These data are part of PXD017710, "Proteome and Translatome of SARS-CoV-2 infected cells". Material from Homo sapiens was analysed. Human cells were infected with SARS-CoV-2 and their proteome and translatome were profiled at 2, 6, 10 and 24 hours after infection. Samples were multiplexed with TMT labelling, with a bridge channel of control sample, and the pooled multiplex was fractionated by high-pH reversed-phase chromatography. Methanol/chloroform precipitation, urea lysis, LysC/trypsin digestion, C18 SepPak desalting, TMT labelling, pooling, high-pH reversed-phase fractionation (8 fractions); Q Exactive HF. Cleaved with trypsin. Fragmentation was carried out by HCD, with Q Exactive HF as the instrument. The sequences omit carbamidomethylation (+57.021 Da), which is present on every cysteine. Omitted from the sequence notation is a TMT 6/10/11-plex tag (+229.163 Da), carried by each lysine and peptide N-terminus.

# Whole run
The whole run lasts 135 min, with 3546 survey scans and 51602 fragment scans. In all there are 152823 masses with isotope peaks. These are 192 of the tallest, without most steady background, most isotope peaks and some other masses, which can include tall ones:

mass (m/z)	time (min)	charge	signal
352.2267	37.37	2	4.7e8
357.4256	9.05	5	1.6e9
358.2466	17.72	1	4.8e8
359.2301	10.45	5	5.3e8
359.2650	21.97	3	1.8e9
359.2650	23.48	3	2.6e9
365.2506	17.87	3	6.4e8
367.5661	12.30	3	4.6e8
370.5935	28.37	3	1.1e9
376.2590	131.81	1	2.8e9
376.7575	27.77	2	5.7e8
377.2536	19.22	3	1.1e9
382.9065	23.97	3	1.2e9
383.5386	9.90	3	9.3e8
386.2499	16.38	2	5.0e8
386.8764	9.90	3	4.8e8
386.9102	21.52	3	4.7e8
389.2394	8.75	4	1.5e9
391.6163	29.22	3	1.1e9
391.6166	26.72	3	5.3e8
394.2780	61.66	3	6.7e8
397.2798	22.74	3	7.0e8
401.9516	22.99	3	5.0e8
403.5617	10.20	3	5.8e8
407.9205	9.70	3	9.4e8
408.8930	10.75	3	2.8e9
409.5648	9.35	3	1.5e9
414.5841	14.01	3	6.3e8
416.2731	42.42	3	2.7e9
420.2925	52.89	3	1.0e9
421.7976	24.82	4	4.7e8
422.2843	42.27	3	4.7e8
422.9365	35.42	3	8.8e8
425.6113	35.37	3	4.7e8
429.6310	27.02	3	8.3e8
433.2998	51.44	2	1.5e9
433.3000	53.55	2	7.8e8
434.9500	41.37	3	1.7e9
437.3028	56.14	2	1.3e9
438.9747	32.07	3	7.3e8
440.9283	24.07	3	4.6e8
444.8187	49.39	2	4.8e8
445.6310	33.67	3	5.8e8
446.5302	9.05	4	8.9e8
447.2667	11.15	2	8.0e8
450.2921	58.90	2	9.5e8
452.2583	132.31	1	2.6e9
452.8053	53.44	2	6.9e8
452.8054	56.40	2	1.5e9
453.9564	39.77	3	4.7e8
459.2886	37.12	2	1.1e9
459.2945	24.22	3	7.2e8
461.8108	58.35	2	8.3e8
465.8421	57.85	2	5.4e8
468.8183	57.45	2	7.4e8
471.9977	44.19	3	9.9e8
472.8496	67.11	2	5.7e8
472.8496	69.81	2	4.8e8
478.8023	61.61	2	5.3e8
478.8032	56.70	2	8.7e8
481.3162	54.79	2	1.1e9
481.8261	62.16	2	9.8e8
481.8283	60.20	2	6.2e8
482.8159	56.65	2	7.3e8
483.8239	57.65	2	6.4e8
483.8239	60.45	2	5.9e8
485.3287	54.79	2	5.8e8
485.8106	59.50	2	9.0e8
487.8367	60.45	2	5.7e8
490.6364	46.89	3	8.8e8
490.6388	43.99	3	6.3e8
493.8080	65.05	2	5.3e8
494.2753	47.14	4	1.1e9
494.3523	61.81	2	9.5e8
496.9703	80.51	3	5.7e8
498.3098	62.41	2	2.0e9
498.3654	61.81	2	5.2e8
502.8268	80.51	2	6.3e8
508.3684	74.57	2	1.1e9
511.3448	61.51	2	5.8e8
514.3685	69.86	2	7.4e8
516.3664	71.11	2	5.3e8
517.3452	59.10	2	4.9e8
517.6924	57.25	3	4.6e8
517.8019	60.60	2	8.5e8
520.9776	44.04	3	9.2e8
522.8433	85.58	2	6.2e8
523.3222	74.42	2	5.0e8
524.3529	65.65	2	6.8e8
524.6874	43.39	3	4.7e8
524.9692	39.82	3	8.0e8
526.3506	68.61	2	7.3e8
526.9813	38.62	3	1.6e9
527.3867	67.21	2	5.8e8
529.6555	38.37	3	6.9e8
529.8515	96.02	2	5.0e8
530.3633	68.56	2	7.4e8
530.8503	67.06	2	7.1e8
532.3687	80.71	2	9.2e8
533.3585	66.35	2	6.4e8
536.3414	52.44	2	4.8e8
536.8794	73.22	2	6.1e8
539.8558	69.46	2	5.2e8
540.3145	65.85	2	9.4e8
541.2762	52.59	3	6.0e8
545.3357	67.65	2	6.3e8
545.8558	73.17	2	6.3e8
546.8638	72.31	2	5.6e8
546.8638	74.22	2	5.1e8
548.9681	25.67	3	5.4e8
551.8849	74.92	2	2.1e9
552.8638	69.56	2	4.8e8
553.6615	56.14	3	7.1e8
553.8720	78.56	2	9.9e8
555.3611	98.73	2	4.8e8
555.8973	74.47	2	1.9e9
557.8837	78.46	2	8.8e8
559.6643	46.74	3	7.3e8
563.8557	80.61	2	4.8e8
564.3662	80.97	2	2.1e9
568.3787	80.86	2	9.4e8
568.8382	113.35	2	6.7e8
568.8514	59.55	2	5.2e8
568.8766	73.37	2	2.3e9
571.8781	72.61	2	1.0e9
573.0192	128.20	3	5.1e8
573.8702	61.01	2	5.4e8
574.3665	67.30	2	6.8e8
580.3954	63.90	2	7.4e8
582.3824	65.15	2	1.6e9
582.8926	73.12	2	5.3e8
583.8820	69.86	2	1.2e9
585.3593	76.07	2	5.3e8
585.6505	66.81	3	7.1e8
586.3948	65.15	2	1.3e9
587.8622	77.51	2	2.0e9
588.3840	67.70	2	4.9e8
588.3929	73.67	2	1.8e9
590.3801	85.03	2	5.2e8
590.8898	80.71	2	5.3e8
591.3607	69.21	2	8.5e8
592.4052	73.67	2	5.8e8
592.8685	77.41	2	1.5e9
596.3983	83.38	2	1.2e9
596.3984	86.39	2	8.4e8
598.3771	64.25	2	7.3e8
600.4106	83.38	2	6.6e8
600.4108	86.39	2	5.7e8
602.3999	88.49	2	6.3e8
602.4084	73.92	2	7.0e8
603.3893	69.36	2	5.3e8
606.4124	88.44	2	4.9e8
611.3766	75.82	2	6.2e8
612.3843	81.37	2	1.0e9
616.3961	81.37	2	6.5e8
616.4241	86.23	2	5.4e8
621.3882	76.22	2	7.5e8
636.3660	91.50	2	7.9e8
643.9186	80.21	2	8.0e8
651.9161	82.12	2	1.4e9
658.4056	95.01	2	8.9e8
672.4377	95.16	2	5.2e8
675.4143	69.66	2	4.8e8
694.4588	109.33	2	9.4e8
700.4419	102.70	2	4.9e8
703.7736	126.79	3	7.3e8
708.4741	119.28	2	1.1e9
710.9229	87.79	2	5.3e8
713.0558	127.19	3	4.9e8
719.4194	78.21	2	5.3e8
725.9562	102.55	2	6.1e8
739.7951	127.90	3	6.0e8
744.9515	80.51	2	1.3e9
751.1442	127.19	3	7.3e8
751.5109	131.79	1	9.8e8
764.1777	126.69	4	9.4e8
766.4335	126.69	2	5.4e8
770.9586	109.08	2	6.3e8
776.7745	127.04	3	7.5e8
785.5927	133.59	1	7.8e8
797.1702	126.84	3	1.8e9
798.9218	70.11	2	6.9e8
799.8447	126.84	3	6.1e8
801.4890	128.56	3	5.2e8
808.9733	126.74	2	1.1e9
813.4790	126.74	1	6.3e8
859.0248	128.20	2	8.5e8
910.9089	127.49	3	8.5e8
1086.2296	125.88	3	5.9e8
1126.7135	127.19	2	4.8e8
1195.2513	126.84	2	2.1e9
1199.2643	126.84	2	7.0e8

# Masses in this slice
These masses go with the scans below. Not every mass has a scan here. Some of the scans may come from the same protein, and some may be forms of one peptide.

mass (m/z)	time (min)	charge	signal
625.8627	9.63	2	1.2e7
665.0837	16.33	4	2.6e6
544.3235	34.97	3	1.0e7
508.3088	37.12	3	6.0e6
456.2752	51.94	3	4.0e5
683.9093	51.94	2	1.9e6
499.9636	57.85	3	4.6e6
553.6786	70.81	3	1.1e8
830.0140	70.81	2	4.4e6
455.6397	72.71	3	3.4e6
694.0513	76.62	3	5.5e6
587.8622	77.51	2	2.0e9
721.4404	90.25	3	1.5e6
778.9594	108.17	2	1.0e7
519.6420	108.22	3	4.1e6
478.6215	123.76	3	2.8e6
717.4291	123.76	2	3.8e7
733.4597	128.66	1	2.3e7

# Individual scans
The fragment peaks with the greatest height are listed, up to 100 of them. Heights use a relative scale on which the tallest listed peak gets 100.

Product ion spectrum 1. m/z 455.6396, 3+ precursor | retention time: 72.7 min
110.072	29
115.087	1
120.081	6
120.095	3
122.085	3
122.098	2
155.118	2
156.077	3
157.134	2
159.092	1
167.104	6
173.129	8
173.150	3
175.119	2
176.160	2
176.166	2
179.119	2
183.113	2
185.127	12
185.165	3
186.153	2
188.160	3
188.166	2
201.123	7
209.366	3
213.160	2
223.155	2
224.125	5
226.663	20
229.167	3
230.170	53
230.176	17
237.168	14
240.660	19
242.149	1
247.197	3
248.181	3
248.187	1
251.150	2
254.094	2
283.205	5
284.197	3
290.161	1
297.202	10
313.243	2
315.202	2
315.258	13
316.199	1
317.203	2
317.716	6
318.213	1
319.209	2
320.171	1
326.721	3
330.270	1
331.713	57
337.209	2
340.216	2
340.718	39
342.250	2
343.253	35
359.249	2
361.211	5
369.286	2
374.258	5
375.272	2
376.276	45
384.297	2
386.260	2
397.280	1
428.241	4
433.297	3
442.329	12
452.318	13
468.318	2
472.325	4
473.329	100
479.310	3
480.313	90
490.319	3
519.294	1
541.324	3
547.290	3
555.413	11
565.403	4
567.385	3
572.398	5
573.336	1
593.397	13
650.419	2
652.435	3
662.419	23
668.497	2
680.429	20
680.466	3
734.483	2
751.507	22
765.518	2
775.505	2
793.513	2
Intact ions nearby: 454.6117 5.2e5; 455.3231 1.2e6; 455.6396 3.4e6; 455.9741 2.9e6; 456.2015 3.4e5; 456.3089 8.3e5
Assignment: LHLSIVPK (0.99)
Annotation: imm. H 110.072; int. LS-CO 173.129; int. LS-H2O 183.113; int. IV-CO 185.165; int. LS 201.123; int. IV 213.160; int. HL-CO 223.155; tag ion 230.170; y2++ 237.168; b2++ 240.660; int. HL 251.150; b3++ 297.202; a1 315.258; b4-H2O++ 331.713; b4++ 340.718; b1 343.253; y1-NH3 359.249; y1 376.276; a2 452.318; y2 473.329; b2 480.313; a3 565.403; y3 572.398; b3 593.397; a4 652.435; b4-H2O 662.419; b4 680.429; a5 765.518; b5-H2O 775.505; b5 793.513

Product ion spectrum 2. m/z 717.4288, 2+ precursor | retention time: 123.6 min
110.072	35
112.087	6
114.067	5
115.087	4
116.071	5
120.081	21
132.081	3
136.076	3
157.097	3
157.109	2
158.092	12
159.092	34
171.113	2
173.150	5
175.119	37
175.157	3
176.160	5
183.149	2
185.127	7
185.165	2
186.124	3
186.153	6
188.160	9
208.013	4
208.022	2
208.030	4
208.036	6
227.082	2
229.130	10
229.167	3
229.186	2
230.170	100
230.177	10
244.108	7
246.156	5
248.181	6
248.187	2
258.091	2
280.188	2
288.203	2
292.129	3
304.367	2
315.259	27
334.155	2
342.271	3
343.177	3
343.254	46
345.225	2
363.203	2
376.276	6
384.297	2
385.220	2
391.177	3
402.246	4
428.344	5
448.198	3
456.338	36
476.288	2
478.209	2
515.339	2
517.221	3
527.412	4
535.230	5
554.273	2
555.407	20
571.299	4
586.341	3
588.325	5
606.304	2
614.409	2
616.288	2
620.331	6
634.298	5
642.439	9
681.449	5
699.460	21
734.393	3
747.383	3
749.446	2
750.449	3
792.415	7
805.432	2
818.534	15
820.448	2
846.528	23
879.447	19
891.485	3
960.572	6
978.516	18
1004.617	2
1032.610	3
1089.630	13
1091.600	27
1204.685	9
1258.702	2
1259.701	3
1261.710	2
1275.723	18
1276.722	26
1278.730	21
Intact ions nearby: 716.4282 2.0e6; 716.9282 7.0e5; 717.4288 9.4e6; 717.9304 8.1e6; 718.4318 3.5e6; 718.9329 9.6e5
Assignment: LLVSGFWGVAR (0.99)
Annotation: imm. R-NH3 112.087; imm. F 120.081; int. GV 157.097; y1-H2O 157.109; y1-NH3 158.092; imm. W 159.092; int. VA 171.113; y1 175.119; y2-NH3 229.130; tag ion 230.170; int. WG 244.108; y2 246.156; int. SGF 292.129; a1 315.259; int. FW 334.155; int. WGV 343.177; b1 343.254; y3 345.225; y4-NH3 385.220; int. GFW 391.177; y4 402.246; a2 428.344; int. GFWG 448.198; b2 456.338; int. SGFW 478.209; a3 527.412; b3 555.407; y5-NH3 571.299; y5 588.325; b4 642.439; b5-H2O 681.449; b5 699.460; y7 792.415; a6 818.534; b6 846.528; y8 879.447; y9 978.516; a7 1004.617; b7 1032.610; b8 1089.630; y10 1091.600

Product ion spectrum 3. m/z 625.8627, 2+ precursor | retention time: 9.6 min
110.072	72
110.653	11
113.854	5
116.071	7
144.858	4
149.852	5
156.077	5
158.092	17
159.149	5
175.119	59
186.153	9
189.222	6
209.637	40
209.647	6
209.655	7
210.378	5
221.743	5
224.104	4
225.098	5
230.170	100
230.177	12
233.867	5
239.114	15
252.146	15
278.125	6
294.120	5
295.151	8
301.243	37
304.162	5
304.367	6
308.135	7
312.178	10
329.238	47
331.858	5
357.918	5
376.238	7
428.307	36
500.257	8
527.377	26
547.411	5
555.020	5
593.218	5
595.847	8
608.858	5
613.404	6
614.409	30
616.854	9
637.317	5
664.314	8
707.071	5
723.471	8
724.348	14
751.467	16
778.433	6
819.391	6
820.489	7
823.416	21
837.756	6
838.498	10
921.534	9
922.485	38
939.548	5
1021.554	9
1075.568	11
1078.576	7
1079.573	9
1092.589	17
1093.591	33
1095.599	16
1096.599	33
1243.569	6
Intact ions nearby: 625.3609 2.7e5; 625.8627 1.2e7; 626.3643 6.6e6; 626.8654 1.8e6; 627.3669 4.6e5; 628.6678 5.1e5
Assignment: VVVSHSTHR (0.99)
Annotation: imm. H 110.072; y1-NH3 158.092; y1 175.119; int. SH 225.098; tag ion 230.170; int. TH 239.114; y2-NH3 295.151; a1 301.243; y2 312.178; b1 329.238; b5++ 376.238; b2 428.307; y4 500.257; b3 527.377; b4 614.409; parent-H2O++ 616.854; y5 637.317; a5 723.471; y6 724.348; b5 751.467; b6-H2O 820.489; y7 823.416; b6 838.498; b7-H2O 921.534; y8 922.485; b7 939.548

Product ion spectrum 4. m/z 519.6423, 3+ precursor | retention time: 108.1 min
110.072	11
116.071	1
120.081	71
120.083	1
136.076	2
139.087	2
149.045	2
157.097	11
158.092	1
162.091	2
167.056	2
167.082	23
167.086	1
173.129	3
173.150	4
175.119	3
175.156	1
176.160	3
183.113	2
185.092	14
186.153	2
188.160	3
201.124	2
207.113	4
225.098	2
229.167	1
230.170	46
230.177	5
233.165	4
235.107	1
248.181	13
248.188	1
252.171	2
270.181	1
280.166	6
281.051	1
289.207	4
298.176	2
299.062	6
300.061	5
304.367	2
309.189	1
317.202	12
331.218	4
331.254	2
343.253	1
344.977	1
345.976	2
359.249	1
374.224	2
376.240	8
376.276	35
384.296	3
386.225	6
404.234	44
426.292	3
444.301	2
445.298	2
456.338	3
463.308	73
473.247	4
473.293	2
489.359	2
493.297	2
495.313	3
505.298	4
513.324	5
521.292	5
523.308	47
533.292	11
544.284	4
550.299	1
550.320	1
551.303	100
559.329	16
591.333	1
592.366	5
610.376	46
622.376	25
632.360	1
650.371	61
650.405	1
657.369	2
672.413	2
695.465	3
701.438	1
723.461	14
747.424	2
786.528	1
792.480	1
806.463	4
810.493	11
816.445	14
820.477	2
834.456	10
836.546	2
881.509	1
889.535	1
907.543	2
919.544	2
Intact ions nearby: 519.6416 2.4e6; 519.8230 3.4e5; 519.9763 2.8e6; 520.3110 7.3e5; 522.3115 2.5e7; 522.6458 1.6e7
Assignment: SSFVPSLFSK (0.99)
Annotation: imm. F 120.081; int. PS-CO 157.097; int. PS-H2O 167.082; int. SL-CO 173.129; int. SL-H2O 183.113; int. PS 185.092; int. SL 201.124; int. SF-CO 207.113; tag ion 230.170; int. SF 235.107; int. PSL-H2O 280.166; a1 289.207; int. PSL 298.176; b1 317.202; y1-NH3 359.249; a2 376.240; y1 376.276; b2-H2O 386.225; b2 404.234; y2-H2O 445.298; y2 463.308; a3 523.308; b3-H2O 533.292; b3 551.303; y3-H2O 592.366; y3 610.376; a4 622.376; b4-H2O 632.360; b4 650.371; y4 723.461; b5 747.424; y5-H2O 792.480; a6 806.463; y5 810.493; b6-H2O 816.445; b6 834.456; y6-H2O 889.535; y6 907.543

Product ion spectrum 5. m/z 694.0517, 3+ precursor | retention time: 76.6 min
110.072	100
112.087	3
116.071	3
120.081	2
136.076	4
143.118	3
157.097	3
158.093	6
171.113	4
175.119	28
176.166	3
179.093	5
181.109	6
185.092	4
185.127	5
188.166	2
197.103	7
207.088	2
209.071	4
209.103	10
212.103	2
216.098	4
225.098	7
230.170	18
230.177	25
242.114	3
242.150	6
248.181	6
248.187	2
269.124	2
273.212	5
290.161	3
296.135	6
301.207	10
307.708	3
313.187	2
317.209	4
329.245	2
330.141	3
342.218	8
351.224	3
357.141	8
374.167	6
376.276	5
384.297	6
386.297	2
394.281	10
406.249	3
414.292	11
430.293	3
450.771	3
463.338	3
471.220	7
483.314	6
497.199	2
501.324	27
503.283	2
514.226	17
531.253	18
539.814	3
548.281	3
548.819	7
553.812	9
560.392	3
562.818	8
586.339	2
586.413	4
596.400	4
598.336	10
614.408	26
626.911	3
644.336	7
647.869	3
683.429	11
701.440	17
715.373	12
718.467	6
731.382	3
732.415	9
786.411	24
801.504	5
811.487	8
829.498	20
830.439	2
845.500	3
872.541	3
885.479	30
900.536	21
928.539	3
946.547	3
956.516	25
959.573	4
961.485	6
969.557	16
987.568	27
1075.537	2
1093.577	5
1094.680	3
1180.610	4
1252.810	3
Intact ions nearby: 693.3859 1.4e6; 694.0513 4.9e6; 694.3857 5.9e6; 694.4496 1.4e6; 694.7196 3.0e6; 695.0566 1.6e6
Assignment: ALSLSQASHAVAALPSGDR (0.99)
Annotation: imm. H 110.072; imm. R-NH3 112.087; int. AV-CO 143.118; int. PS-CO 157.097; y1-NH3 158.093; int. AV 171.113; y1 175.119; int. HA-CO 181.109; int. PS 185.092; int. AL 185.127; int. SH-CO 197.103; int. SH-H2O 207.088; int. HA 209.103; int. SQ 216.098; int. SH 225.098; tag ion 230.170; int. PSG 242.114; int. AVA 242.150; a1 273.212; int. ASH 296.135; b1 301.207; int. AVAA 313.187; y3-NH3 330.141; int. PSGD 357.141; int. SQAS 374.167; a2 386.297; b2 414.292; b3-H2O 483.314; b3 501.324; y5-NH3 514.226; y5 531.253; b9-H2O++ 553.812; b9++ 562.818; a4 586.413; b4-H2O 596.400; b10++ 598.336; b4 614.408; y6 644.336; b11++ 647.869; b5-H2O 683.429; b5 701.440; y7 715.373; y8 786.411; a6 801.504; b6-H2O 811.487; b6 829.498; a7 872.541; y9 885.479; b7 900.536; y10 956.516; a8 959.573; b8-H2O 969.557; b8 987.568; y11 1093.577; y12 1180.610

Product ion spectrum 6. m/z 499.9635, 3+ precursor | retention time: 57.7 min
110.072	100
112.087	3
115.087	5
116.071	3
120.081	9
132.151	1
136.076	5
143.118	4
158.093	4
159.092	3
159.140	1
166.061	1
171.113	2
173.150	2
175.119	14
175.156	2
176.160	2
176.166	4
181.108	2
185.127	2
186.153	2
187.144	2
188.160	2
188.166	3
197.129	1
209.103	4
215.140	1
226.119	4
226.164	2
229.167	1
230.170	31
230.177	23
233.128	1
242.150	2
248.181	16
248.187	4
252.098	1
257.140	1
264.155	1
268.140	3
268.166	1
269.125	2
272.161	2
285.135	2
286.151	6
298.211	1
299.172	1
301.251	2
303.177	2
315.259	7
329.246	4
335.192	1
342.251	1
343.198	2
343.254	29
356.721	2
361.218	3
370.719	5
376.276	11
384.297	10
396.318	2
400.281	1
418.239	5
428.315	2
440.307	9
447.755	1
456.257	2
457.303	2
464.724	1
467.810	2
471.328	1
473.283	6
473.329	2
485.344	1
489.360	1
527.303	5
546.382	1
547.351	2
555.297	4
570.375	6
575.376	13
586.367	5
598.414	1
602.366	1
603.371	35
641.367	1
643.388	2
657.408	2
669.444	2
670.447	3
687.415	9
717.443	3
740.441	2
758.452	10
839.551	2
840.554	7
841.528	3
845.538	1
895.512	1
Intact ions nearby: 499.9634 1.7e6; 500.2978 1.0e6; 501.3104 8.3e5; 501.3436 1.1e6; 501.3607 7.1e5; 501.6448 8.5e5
Assignment: LPYHATLGIQR (0.99)
Annotation: imm. H 110.072; imm. R-NH3 112.087; imm. Y 136.076; int. LG-CO 143.118; y1-NH3 158.093; int. LG 171.113; y1 175.119; int. HA-CO 181.108; int. TL-CO 187.144; int. TL-H2O 197.129; int. HA 209.103; int. TL 215.140; tag ion 230.170; int. IQ 242.150; int. TLG 272.161; y2-NH3 286.151; int. GIQ 299.172; y2 303.177; a1 315.259; int. ATLG 343.198; b1 343.254; b4++ 370.719; b2 440.307; b6-H2O++ 447.755; y4-NH3 456.257; y4 473.283; a3 575.376; y5 586.367; b3 603.371; y6 687.415; y7 758.452; y8 895.512

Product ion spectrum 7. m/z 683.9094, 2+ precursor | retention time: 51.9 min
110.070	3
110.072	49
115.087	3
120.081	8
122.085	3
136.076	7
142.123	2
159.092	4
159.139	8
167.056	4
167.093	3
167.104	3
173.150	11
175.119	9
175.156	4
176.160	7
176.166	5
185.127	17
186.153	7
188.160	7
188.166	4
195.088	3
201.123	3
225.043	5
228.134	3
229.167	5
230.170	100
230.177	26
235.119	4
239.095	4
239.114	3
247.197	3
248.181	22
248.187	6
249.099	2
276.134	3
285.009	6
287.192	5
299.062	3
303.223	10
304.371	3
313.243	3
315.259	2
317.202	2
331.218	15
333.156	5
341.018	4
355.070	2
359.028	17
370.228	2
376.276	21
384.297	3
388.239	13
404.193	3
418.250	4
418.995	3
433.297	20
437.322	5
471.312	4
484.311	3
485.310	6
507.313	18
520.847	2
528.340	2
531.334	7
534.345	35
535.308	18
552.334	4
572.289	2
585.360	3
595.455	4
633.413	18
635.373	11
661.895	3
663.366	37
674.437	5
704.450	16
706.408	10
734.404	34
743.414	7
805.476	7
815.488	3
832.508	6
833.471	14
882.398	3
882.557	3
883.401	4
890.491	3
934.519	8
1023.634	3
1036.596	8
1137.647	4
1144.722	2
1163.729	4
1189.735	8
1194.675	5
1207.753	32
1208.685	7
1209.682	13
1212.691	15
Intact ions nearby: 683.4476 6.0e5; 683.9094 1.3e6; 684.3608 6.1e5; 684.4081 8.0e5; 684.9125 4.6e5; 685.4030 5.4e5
Assignment: TGFQAVTGK (0.99)
Annotation: imm. F 120.081; tag ion 230.170; a1 303.223; b1 331.218; int. GFQ 333.156; b2-H2O 370.228; y1 376.276; b2 388.239; int. GFQA 404.193; y2 433.297; a3 507.313; y3 534.345; b3 535.308; y4 633.413; a4 635.373; b4 663.366; y5 704.450; a5 706.408; b5 734.404; a6 805.476; y6-NH3 815.488; y6 832.508; b6 833.471; b7 934.519; y8 1036.596

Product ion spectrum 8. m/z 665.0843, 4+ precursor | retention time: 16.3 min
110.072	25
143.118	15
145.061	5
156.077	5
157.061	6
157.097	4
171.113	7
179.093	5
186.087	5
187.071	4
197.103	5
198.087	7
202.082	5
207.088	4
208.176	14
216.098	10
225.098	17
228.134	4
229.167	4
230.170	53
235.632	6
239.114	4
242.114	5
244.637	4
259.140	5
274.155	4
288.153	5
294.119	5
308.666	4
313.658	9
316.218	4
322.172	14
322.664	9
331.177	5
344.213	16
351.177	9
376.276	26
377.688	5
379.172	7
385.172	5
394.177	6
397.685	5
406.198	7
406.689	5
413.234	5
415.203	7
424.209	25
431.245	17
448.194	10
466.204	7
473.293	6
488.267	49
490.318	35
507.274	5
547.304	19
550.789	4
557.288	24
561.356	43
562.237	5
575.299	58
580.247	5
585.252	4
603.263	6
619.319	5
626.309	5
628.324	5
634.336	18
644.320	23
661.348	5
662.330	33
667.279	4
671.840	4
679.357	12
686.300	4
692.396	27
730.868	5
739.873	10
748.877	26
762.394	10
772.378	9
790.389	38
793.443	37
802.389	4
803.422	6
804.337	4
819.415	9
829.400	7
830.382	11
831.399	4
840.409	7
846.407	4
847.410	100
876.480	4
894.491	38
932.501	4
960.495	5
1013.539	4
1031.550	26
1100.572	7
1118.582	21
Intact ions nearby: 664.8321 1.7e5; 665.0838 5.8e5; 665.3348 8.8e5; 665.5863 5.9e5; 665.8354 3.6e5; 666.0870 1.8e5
Assignment: NSGSSQGLGGSPGSHSHTTMANK (0.99)
Annotation: imm. H 110.072; int. GL-CO 143.118; int. SG 145.061; int. GL 171.113; int. QG 186.087; int. SH-CO 197.103; int. SQ-H2O 198.087; int. GGS 202.082; int. SH-H2O 207.088; int. SQ 216.098; int. SH 225.098; int. GLG 228.134; tag ion 230.170; int. HT 239.114; int. GSP 242.114; a1 316.218; b1 344.213; y1 376.276; int. PGSH 379.172; b2-H2O 413.234; b2 431.245; int. PGSHS 466.204; y2-NH3 473.293; b3 488.267; y2 490.318; y7-H2O++ 507.274; a4 547.304; y8-H2O++ 550.789; b4-H2O 557.288; y3 561.356; b4 575.299; int. PGSHSH 603.263; y9-H2O++ 619.319; y9++ 628.324; a5 634.336; b5-H2O 644.320; b5 662.330; y10++ 671.840; y4 692.396; y12-H2O++ 739.873; y12++ 748.877; a6 762.394; b6-H2O 772.378; b6 790.389; y5 793.443; a7 819.415; b7-H2O 829.400; b7-NH3 830.382; y15-H2O++ 840.409; b7 847.410; y6-H2O 876.480; y6 894.491; a8 932.501; b8 960.495; y7-H2O 1013.539; y7 1031.550; y8-H2O 1100.572; y8 1118.582

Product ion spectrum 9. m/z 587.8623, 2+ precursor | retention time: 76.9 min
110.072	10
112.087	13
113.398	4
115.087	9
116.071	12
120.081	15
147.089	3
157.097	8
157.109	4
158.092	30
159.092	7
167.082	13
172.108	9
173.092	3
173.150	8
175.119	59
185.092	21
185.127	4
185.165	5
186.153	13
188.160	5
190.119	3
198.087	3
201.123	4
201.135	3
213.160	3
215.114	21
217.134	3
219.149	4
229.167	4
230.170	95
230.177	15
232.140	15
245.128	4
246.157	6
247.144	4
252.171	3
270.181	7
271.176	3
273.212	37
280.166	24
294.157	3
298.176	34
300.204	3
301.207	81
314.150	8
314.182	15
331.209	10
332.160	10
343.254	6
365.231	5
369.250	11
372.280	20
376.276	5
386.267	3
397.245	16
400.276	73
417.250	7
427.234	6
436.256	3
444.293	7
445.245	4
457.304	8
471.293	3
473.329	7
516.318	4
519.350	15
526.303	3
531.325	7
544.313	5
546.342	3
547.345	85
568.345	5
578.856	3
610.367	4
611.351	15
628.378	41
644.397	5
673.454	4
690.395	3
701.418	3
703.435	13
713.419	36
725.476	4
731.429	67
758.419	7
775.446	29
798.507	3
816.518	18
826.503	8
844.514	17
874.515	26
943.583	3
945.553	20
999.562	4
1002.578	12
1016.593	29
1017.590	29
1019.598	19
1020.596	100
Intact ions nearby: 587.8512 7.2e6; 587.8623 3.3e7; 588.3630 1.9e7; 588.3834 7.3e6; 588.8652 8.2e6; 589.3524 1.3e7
Assignment: LMGSILGVR (0.50); or LMGSILVGR (0.10)
These differ by one swap of neighbours.
Annotation, assuming the first: imm. R-NH3 112.087; y1-H2O 157.109; y1-NH3 158.092; y1 175.119; tag ion 230.170; y3-NH3 314.182; y3 331.209; b1 343.254; y4 444.293; b3 531.325; parent-H2O++ 578.856; y6 644.397; y7 701.418; a5 703.435; b5-H2O 713.419; b5 731.429; a6 816.518; b6-H2O 826.503; b6 844.514

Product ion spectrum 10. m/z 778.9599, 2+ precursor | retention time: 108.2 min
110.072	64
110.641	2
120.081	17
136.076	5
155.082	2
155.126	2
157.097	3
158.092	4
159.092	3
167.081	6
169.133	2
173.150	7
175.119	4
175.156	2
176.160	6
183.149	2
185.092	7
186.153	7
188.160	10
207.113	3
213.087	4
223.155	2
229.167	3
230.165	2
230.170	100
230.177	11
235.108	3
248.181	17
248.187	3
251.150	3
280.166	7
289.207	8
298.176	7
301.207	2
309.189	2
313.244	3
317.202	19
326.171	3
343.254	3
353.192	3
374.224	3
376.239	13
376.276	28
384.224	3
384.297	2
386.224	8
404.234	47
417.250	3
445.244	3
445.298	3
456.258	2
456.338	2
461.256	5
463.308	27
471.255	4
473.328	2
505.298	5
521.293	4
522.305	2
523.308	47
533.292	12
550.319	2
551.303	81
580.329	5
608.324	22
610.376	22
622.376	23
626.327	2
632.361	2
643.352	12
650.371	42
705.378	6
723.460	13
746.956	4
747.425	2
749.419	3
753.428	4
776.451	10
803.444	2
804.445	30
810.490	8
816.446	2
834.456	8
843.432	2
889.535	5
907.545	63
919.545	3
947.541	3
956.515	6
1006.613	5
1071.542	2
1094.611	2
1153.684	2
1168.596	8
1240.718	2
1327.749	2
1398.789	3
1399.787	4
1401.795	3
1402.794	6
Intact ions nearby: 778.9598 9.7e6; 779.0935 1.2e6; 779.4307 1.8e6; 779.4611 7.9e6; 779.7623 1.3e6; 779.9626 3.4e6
Same neutral mass as scan 4, at another charge and at about the same time. The peaks in common include that scan's b5, b6, y1, y2, y3, y4, y5 and y6.
Assignment: SSFVPSLFSK (0.99)
Annotation: imm. F 120.081; int. PS-CO 157.097; int. PS-H2O 167.081; int. PS 185.092; int. SF-CO 207.113; tag ion 230.170; int. SF 235.108; int. PSL-H2O 280.166; a1 289.207; int. PSL 298.176; b1 317.202; a2 376.239; y1 376.276; b2-H2O 386.224; b2 404.234; int. PSLF 445.244; y2-H2O 445.298; y2 463.308; a3 523.308; b3-H2O 533.292; b3 551.303; y3 610.376; a4 622.376; b4-H2O 632.361; b4 650.371; y4 723.460; b5 747.425; y5 810.490; b6-H2O 816.446; b6 834.456; y6-H2O 889.535; y6 907.545; a7 919.545; b7 947.541; y7 1006.613; b8 1094.611; y8 1153.684; y9 1240.718
Looks chimeric with: SSGFPVHLLPDIAEPGSVAGR, 3+, precursor 779.09. Ions: y1 175.119; b3 461.256; b4 608.324; y7 643.352; b5 705.378; b6 804.445; y9 843.432; y10 956.515; y11 1071.542; y12 1168.596

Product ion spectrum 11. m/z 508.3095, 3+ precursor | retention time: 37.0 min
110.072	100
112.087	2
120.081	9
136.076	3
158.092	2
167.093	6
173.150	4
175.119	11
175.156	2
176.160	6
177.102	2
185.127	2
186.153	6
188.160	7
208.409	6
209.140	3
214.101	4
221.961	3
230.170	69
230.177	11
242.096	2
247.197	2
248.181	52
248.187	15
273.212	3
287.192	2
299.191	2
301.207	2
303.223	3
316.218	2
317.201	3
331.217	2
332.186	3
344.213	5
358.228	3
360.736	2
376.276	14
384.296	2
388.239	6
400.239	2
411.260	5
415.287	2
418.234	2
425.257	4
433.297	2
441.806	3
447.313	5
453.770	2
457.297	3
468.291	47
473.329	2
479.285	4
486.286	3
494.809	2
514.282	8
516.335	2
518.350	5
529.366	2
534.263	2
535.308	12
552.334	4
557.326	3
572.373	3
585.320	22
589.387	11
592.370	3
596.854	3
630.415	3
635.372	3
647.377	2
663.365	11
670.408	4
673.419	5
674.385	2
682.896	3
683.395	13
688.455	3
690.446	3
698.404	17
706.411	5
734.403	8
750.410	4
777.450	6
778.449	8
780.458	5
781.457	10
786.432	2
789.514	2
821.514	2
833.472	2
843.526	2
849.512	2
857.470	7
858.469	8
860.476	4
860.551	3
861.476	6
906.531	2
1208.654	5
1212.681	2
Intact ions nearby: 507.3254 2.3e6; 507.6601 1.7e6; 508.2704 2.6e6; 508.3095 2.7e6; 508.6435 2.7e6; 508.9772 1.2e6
Against scan 7, this peptide measures about 156.10 Da heavier. Recurring here: scan 7's b1, b2, b3, b4, b5 and b6. Moved by the same mass: scan 7's y3 to 690.446 (y4 here), y4 to 789.514 (y5 here), y5 to 860.551 (y6 here).
Assignment: TGFQAVTGKR (0.90)
Annotation: imm. R-NH3 112.087; imm. F 120.081; y1-NH3 158.092; y1 175.119; tag ion 230.170; a1 303.223; b1 331.217; b2 388.239; y7++ 494.809; b3 535.308; y3-NH3 572.373; y9++ 596.854; a4 635.372; b4 663.365; y4-NH3 673.419; y4 690.446; a5 706.411; b5 734.403; y5 789.514; b6 833.472; y6-NH3 843.526; y6 860.551

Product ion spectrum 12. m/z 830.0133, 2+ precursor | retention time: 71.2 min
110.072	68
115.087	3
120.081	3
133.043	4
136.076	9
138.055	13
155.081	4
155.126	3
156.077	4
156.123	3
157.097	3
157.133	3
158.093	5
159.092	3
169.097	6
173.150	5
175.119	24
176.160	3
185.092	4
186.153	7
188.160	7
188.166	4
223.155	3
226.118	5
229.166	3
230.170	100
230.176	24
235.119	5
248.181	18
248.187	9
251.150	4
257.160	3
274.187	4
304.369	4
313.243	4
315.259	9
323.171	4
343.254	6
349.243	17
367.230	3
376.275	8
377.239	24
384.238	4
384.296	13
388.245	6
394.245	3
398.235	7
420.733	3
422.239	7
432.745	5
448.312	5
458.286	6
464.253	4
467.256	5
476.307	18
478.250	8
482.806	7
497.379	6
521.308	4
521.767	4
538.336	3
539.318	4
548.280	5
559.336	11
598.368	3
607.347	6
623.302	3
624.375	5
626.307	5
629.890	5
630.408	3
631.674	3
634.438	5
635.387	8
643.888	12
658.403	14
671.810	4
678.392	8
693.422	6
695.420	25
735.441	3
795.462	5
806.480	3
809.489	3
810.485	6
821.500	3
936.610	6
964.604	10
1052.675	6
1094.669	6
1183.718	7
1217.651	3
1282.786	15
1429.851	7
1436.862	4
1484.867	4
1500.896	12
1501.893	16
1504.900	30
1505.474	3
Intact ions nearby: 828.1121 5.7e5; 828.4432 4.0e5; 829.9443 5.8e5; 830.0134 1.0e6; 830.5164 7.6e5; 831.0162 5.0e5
Assignment: FVMKPPQVVR (0.99)
Annotation: imm. F 120.081; y1-NH3 158.093; y1 175.119; tag ion 230.170; y2-NH3 257.160; y2 274.187; int. PPQ 323.171; a1 349.243; b1 377.239; int. PPQV 422.239; a2 448.312; b2 476.307; int. PPQVV 521.308; y5 598.368; b3 607.347; b7++ 643.888; y6-NH3 678.392; b8++ 693.422; y6 695.420; parent-NH3++ 821.500; a4 936.610; b4 964.604; y7 1052.675; y8 1183.718; y9 1282.786

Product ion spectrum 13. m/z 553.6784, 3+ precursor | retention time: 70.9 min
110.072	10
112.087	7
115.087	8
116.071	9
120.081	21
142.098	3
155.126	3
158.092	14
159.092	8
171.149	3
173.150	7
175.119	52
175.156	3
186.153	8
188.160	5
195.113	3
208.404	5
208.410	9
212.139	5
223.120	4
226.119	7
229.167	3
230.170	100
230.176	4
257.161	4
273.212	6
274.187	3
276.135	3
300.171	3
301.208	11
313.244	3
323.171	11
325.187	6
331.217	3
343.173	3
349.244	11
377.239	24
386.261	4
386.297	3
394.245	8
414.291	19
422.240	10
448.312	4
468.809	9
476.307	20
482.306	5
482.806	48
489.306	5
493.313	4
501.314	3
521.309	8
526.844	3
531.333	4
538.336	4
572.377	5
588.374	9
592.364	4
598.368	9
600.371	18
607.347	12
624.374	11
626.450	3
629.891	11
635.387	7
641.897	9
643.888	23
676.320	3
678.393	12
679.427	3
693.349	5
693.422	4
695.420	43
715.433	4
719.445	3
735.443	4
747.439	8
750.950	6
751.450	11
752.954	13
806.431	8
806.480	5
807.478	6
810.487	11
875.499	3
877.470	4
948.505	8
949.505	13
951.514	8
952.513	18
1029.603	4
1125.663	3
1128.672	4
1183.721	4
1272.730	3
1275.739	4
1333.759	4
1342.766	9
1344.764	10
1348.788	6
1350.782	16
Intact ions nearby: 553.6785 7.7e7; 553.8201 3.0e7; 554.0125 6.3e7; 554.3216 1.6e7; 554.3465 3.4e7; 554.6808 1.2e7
Same neutral mass as scan 12, at another charge and at about the same time. Recurring here: that scan's b3, b7++, b8++, y1, y2, y5, y6 and y8.
Assignment: FVMKPPQVVR (0.99)
Annotation: imm. R-NH3 112.087; imm. F 120.081; y1-NH3 158.092; y1 175.119; tag ion 230.170; y2-NH3 257.161; y2 274.187; int. PPQ 323.171; int. PQV 325.187; a1 349.244; b1 377.239; int. PPQV 422.240; a2 448.312; b2 476.307; b4++ 482.806; y4 501.314; int. PPQVV 521.309; y7++ 526.844; b5++ 531.333; int. VMK 588.374; y8++ 592.364; y5 598.368; b3 607.347; y9++ 641.897; b7++ 643.888; y6-NH3 678.393; b8++ 693.422; y6 695.420; y8 1183.721
Looks chimeric with: ALWFQGR, 2+, precursor 553.82. Ions: b2 414.291; b3 600.371; y5 693.349; b4 747.439; y6 806.431; b5 875.499

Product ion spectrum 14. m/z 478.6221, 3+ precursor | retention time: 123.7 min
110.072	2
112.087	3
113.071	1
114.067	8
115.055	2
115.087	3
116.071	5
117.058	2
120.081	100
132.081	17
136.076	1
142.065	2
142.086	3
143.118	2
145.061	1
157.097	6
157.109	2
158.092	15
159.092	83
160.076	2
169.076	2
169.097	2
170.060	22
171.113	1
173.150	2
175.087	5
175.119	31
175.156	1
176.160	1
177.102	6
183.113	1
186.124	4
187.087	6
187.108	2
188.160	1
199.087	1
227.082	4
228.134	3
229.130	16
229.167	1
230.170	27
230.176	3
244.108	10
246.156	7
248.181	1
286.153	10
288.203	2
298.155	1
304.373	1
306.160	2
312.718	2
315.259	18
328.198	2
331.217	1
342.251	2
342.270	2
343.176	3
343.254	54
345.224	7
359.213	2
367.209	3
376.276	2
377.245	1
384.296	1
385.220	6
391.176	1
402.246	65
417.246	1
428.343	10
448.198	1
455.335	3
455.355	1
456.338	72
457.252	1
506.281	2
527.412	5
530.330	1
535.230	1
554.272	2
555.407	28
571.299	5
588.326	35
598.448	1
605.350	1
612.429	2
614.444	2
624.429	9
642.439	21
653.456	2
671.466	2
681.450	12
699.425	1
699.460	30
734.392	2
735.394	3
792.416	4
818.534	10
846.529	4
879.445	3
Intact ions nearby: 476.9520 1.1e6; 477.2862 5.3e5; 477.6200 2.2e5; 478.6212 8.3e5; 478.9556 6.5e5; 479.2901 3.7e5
Same neutral mass as scan 2, in a different charge state and at about the same time. Recurring here: that scan's b6, y1, y2, y3, y4, y5, y7 and y8.
Assignment: LLVSGFWGVAR (0.99)
Annotation: imm. R-NH3 112.087; imm. F 120.081; int. VA-CO 143.118; int. SG 145.061; int. GV 157.097; y1-H2O 157.109; y1-NH3 158.092; imm. W 159.092; int. VS-H2O 169.097; int. VA 171.113; y1 175.119; int. VS 187.108; int. GVA 228.134; y2-NH3 229.130; tag ion 230.170; int. WG 244.108; y2 246.156; y5-NH3++ 286.153; a1 315.259; y3-NH3 328.198; int. WGV 343.176; b1 343.254; y3 345.224; y4-NH3 385.220; int. GFW 391.176; y4 402.246; a2 428.343; int. GFWG 448.198; b2 456.338; a3 527.412; b3 555.407; y5-NH3 571.299; y5 588.326; a4 614.444; b4-H2O 624.429; b4 642.439; a5 671.466; b5-H2O 681.450; b5 699.460; y6 735.394; y7 792.416; a6 818.534; b6 846.529; y8 879.445

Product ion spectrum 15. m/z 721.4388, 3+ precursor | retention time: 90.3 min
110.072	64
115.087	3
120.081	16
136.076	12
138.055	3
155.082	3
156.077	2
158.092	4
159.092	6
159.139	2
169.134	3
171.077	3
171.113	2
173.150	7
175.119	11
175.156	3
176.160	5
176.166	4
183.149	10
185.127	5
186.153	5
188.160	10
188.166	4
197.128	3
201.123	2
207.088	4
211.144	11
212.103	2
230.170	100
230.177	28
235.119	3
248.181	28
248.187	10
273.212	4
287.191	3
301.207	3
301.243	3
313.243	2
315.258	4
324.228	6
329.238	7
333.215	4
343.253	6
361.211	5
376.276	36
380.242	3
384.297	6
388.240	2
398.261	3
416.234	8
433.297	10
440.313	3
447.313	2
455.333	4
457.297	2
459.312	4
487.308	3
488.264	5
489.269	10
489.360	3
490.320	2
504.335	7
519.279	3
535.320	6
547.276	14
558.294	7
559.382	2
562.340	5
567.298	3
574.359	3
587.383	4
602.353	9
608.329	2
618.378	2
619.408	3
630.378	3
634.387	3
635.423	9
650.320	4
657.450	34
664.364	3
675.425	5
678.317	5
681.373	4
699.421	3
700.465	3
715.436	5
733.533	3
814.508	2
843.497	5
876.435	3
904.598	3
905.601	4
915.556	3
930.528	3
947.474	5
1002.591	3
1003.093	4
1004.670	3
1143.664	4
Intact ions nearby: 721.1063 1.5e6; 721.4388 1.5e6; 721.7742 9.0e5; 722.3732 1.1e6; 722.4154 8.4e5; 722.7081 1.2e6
Assignment: MQLLQSLQEQKK at M+1 (0.85)
Annotation: tag ion 230.170; a1 333.215; b1 361.211; y1 376.276; y4-NH3++ 487.308; b2 489.269; a3 574.359; b3 602.353; b4 715.436; y2 733.533; b5 843.497; b6 930.528

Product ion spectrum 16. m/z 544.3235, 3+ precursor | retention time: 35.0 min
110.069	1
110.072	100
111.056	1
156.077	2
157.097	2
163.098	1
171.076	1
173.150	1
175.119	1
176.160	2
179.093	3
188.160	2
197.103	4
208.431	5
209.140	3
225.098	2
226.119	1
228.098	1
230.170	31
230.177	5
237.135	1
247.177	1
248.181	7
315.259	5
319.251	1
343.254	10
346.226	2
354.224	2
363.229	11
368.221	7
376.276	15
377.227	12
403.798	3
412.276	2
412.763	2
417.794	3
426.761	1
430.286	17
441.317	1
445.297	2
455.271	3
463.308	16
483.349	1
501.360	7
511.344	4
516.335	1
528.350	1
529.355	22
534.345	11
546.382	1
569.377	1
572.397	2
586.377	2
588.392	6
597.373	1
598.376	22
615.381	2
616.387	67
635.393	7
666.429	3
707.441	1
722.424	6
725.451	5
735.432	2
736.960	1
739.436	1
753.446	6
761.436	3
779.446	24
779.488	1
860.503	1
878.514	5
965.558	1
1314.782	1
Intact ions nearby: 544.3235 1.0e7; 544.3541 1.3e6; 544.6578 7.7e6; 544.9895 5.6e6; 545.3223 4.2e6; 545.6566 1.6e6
Assignment: ISVSHVGSTASK (0.99)
Annotation: imm. H 110.072; int. VG 157.097; int. SH-CO 197.103; int. HV-CO 209.140; int. SH 225.098; tag ion 230.170; int. HV 237.135; a1 315.259; b1 343.254; b5-H2O++ 368.221; y1 376.276; b5++ 377.227; b2-H2O 412.276; b6++ 426.761; b2 430.286; y2-H2O 445.297; b7++ 455.271; y2 463.308; a3 501.360; b3-H2O 511.344; y3-H2O 516.335; b3 529.355; y3 534.345; a4 588.392; b4-H2O 598.376; b4 616.387; y4 635.393; y5 722.424; a5 725.451; b5-H2O 735.432; b5 753.446; y6-H2O 761.436; y6 779.446; y7-H2O 860.503; y7 878.514

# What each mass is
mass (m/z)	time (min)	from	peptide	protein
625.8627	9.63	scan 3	VVVSHSTHR	EIF3M
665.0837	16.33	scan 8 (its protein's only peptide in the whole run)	NSGSSQGLGGSPGSHSHTTMANK	BARGIN (or a close relative) (rests on one peptide)
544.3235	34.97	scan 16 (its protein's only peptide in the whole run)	ISVSHVGSTASK	PUS10 (rests on one peptide)
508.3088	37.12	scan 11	TGFQAVTGKR	EIF2S2
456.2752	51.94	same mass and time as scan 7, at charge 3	TGFQAVTGK	EIF2S2
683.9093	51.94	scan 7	TGFQAVTGK	EIF2S2
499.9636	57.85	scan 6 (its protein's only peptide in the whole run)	LPYHATLGIQR	ENPP7 (rests on one peptide)
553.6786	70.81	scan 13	FVMKPPQVVR	EIF2S2
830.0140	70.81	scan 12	FVMKPPQVVR	EIF2S2
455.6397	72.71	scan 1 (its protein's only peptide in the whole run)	LHLSIVPK	PI4K2B (rests on one peptide)
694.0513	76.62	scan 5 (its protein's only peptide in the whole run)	ALSLSQASHAVAALPSGDR	TRIM56 (rests on one peptide)
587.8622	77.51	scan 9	LMGSILGVR (only a guess)	TRIP11, if the peptide is right
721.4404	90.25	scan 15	MQLLQSLQEQKK at M+1	TRIP11
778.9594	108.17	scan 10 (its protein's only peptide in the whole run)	SSFVPSLFSK	CASP7 (rests on one peptide)
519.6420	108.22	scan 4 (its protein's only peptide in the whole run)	SSFVPSLFSK	CASP7 (rests on one peptide)
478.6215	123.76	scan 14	LLVSGFWGVAR	DHCR7
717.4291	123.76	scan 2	LLVSGFWGVAR	DHCR7
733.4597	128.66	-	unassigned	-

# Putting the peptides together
- Scans 7, 11, 12 and 13: 3 peptides of Eukaryotic translation initiation factor 2 subunit 2 (EIF2S2, P20042). These scans cover residues 202-211 and 316-325 of its 333 residues.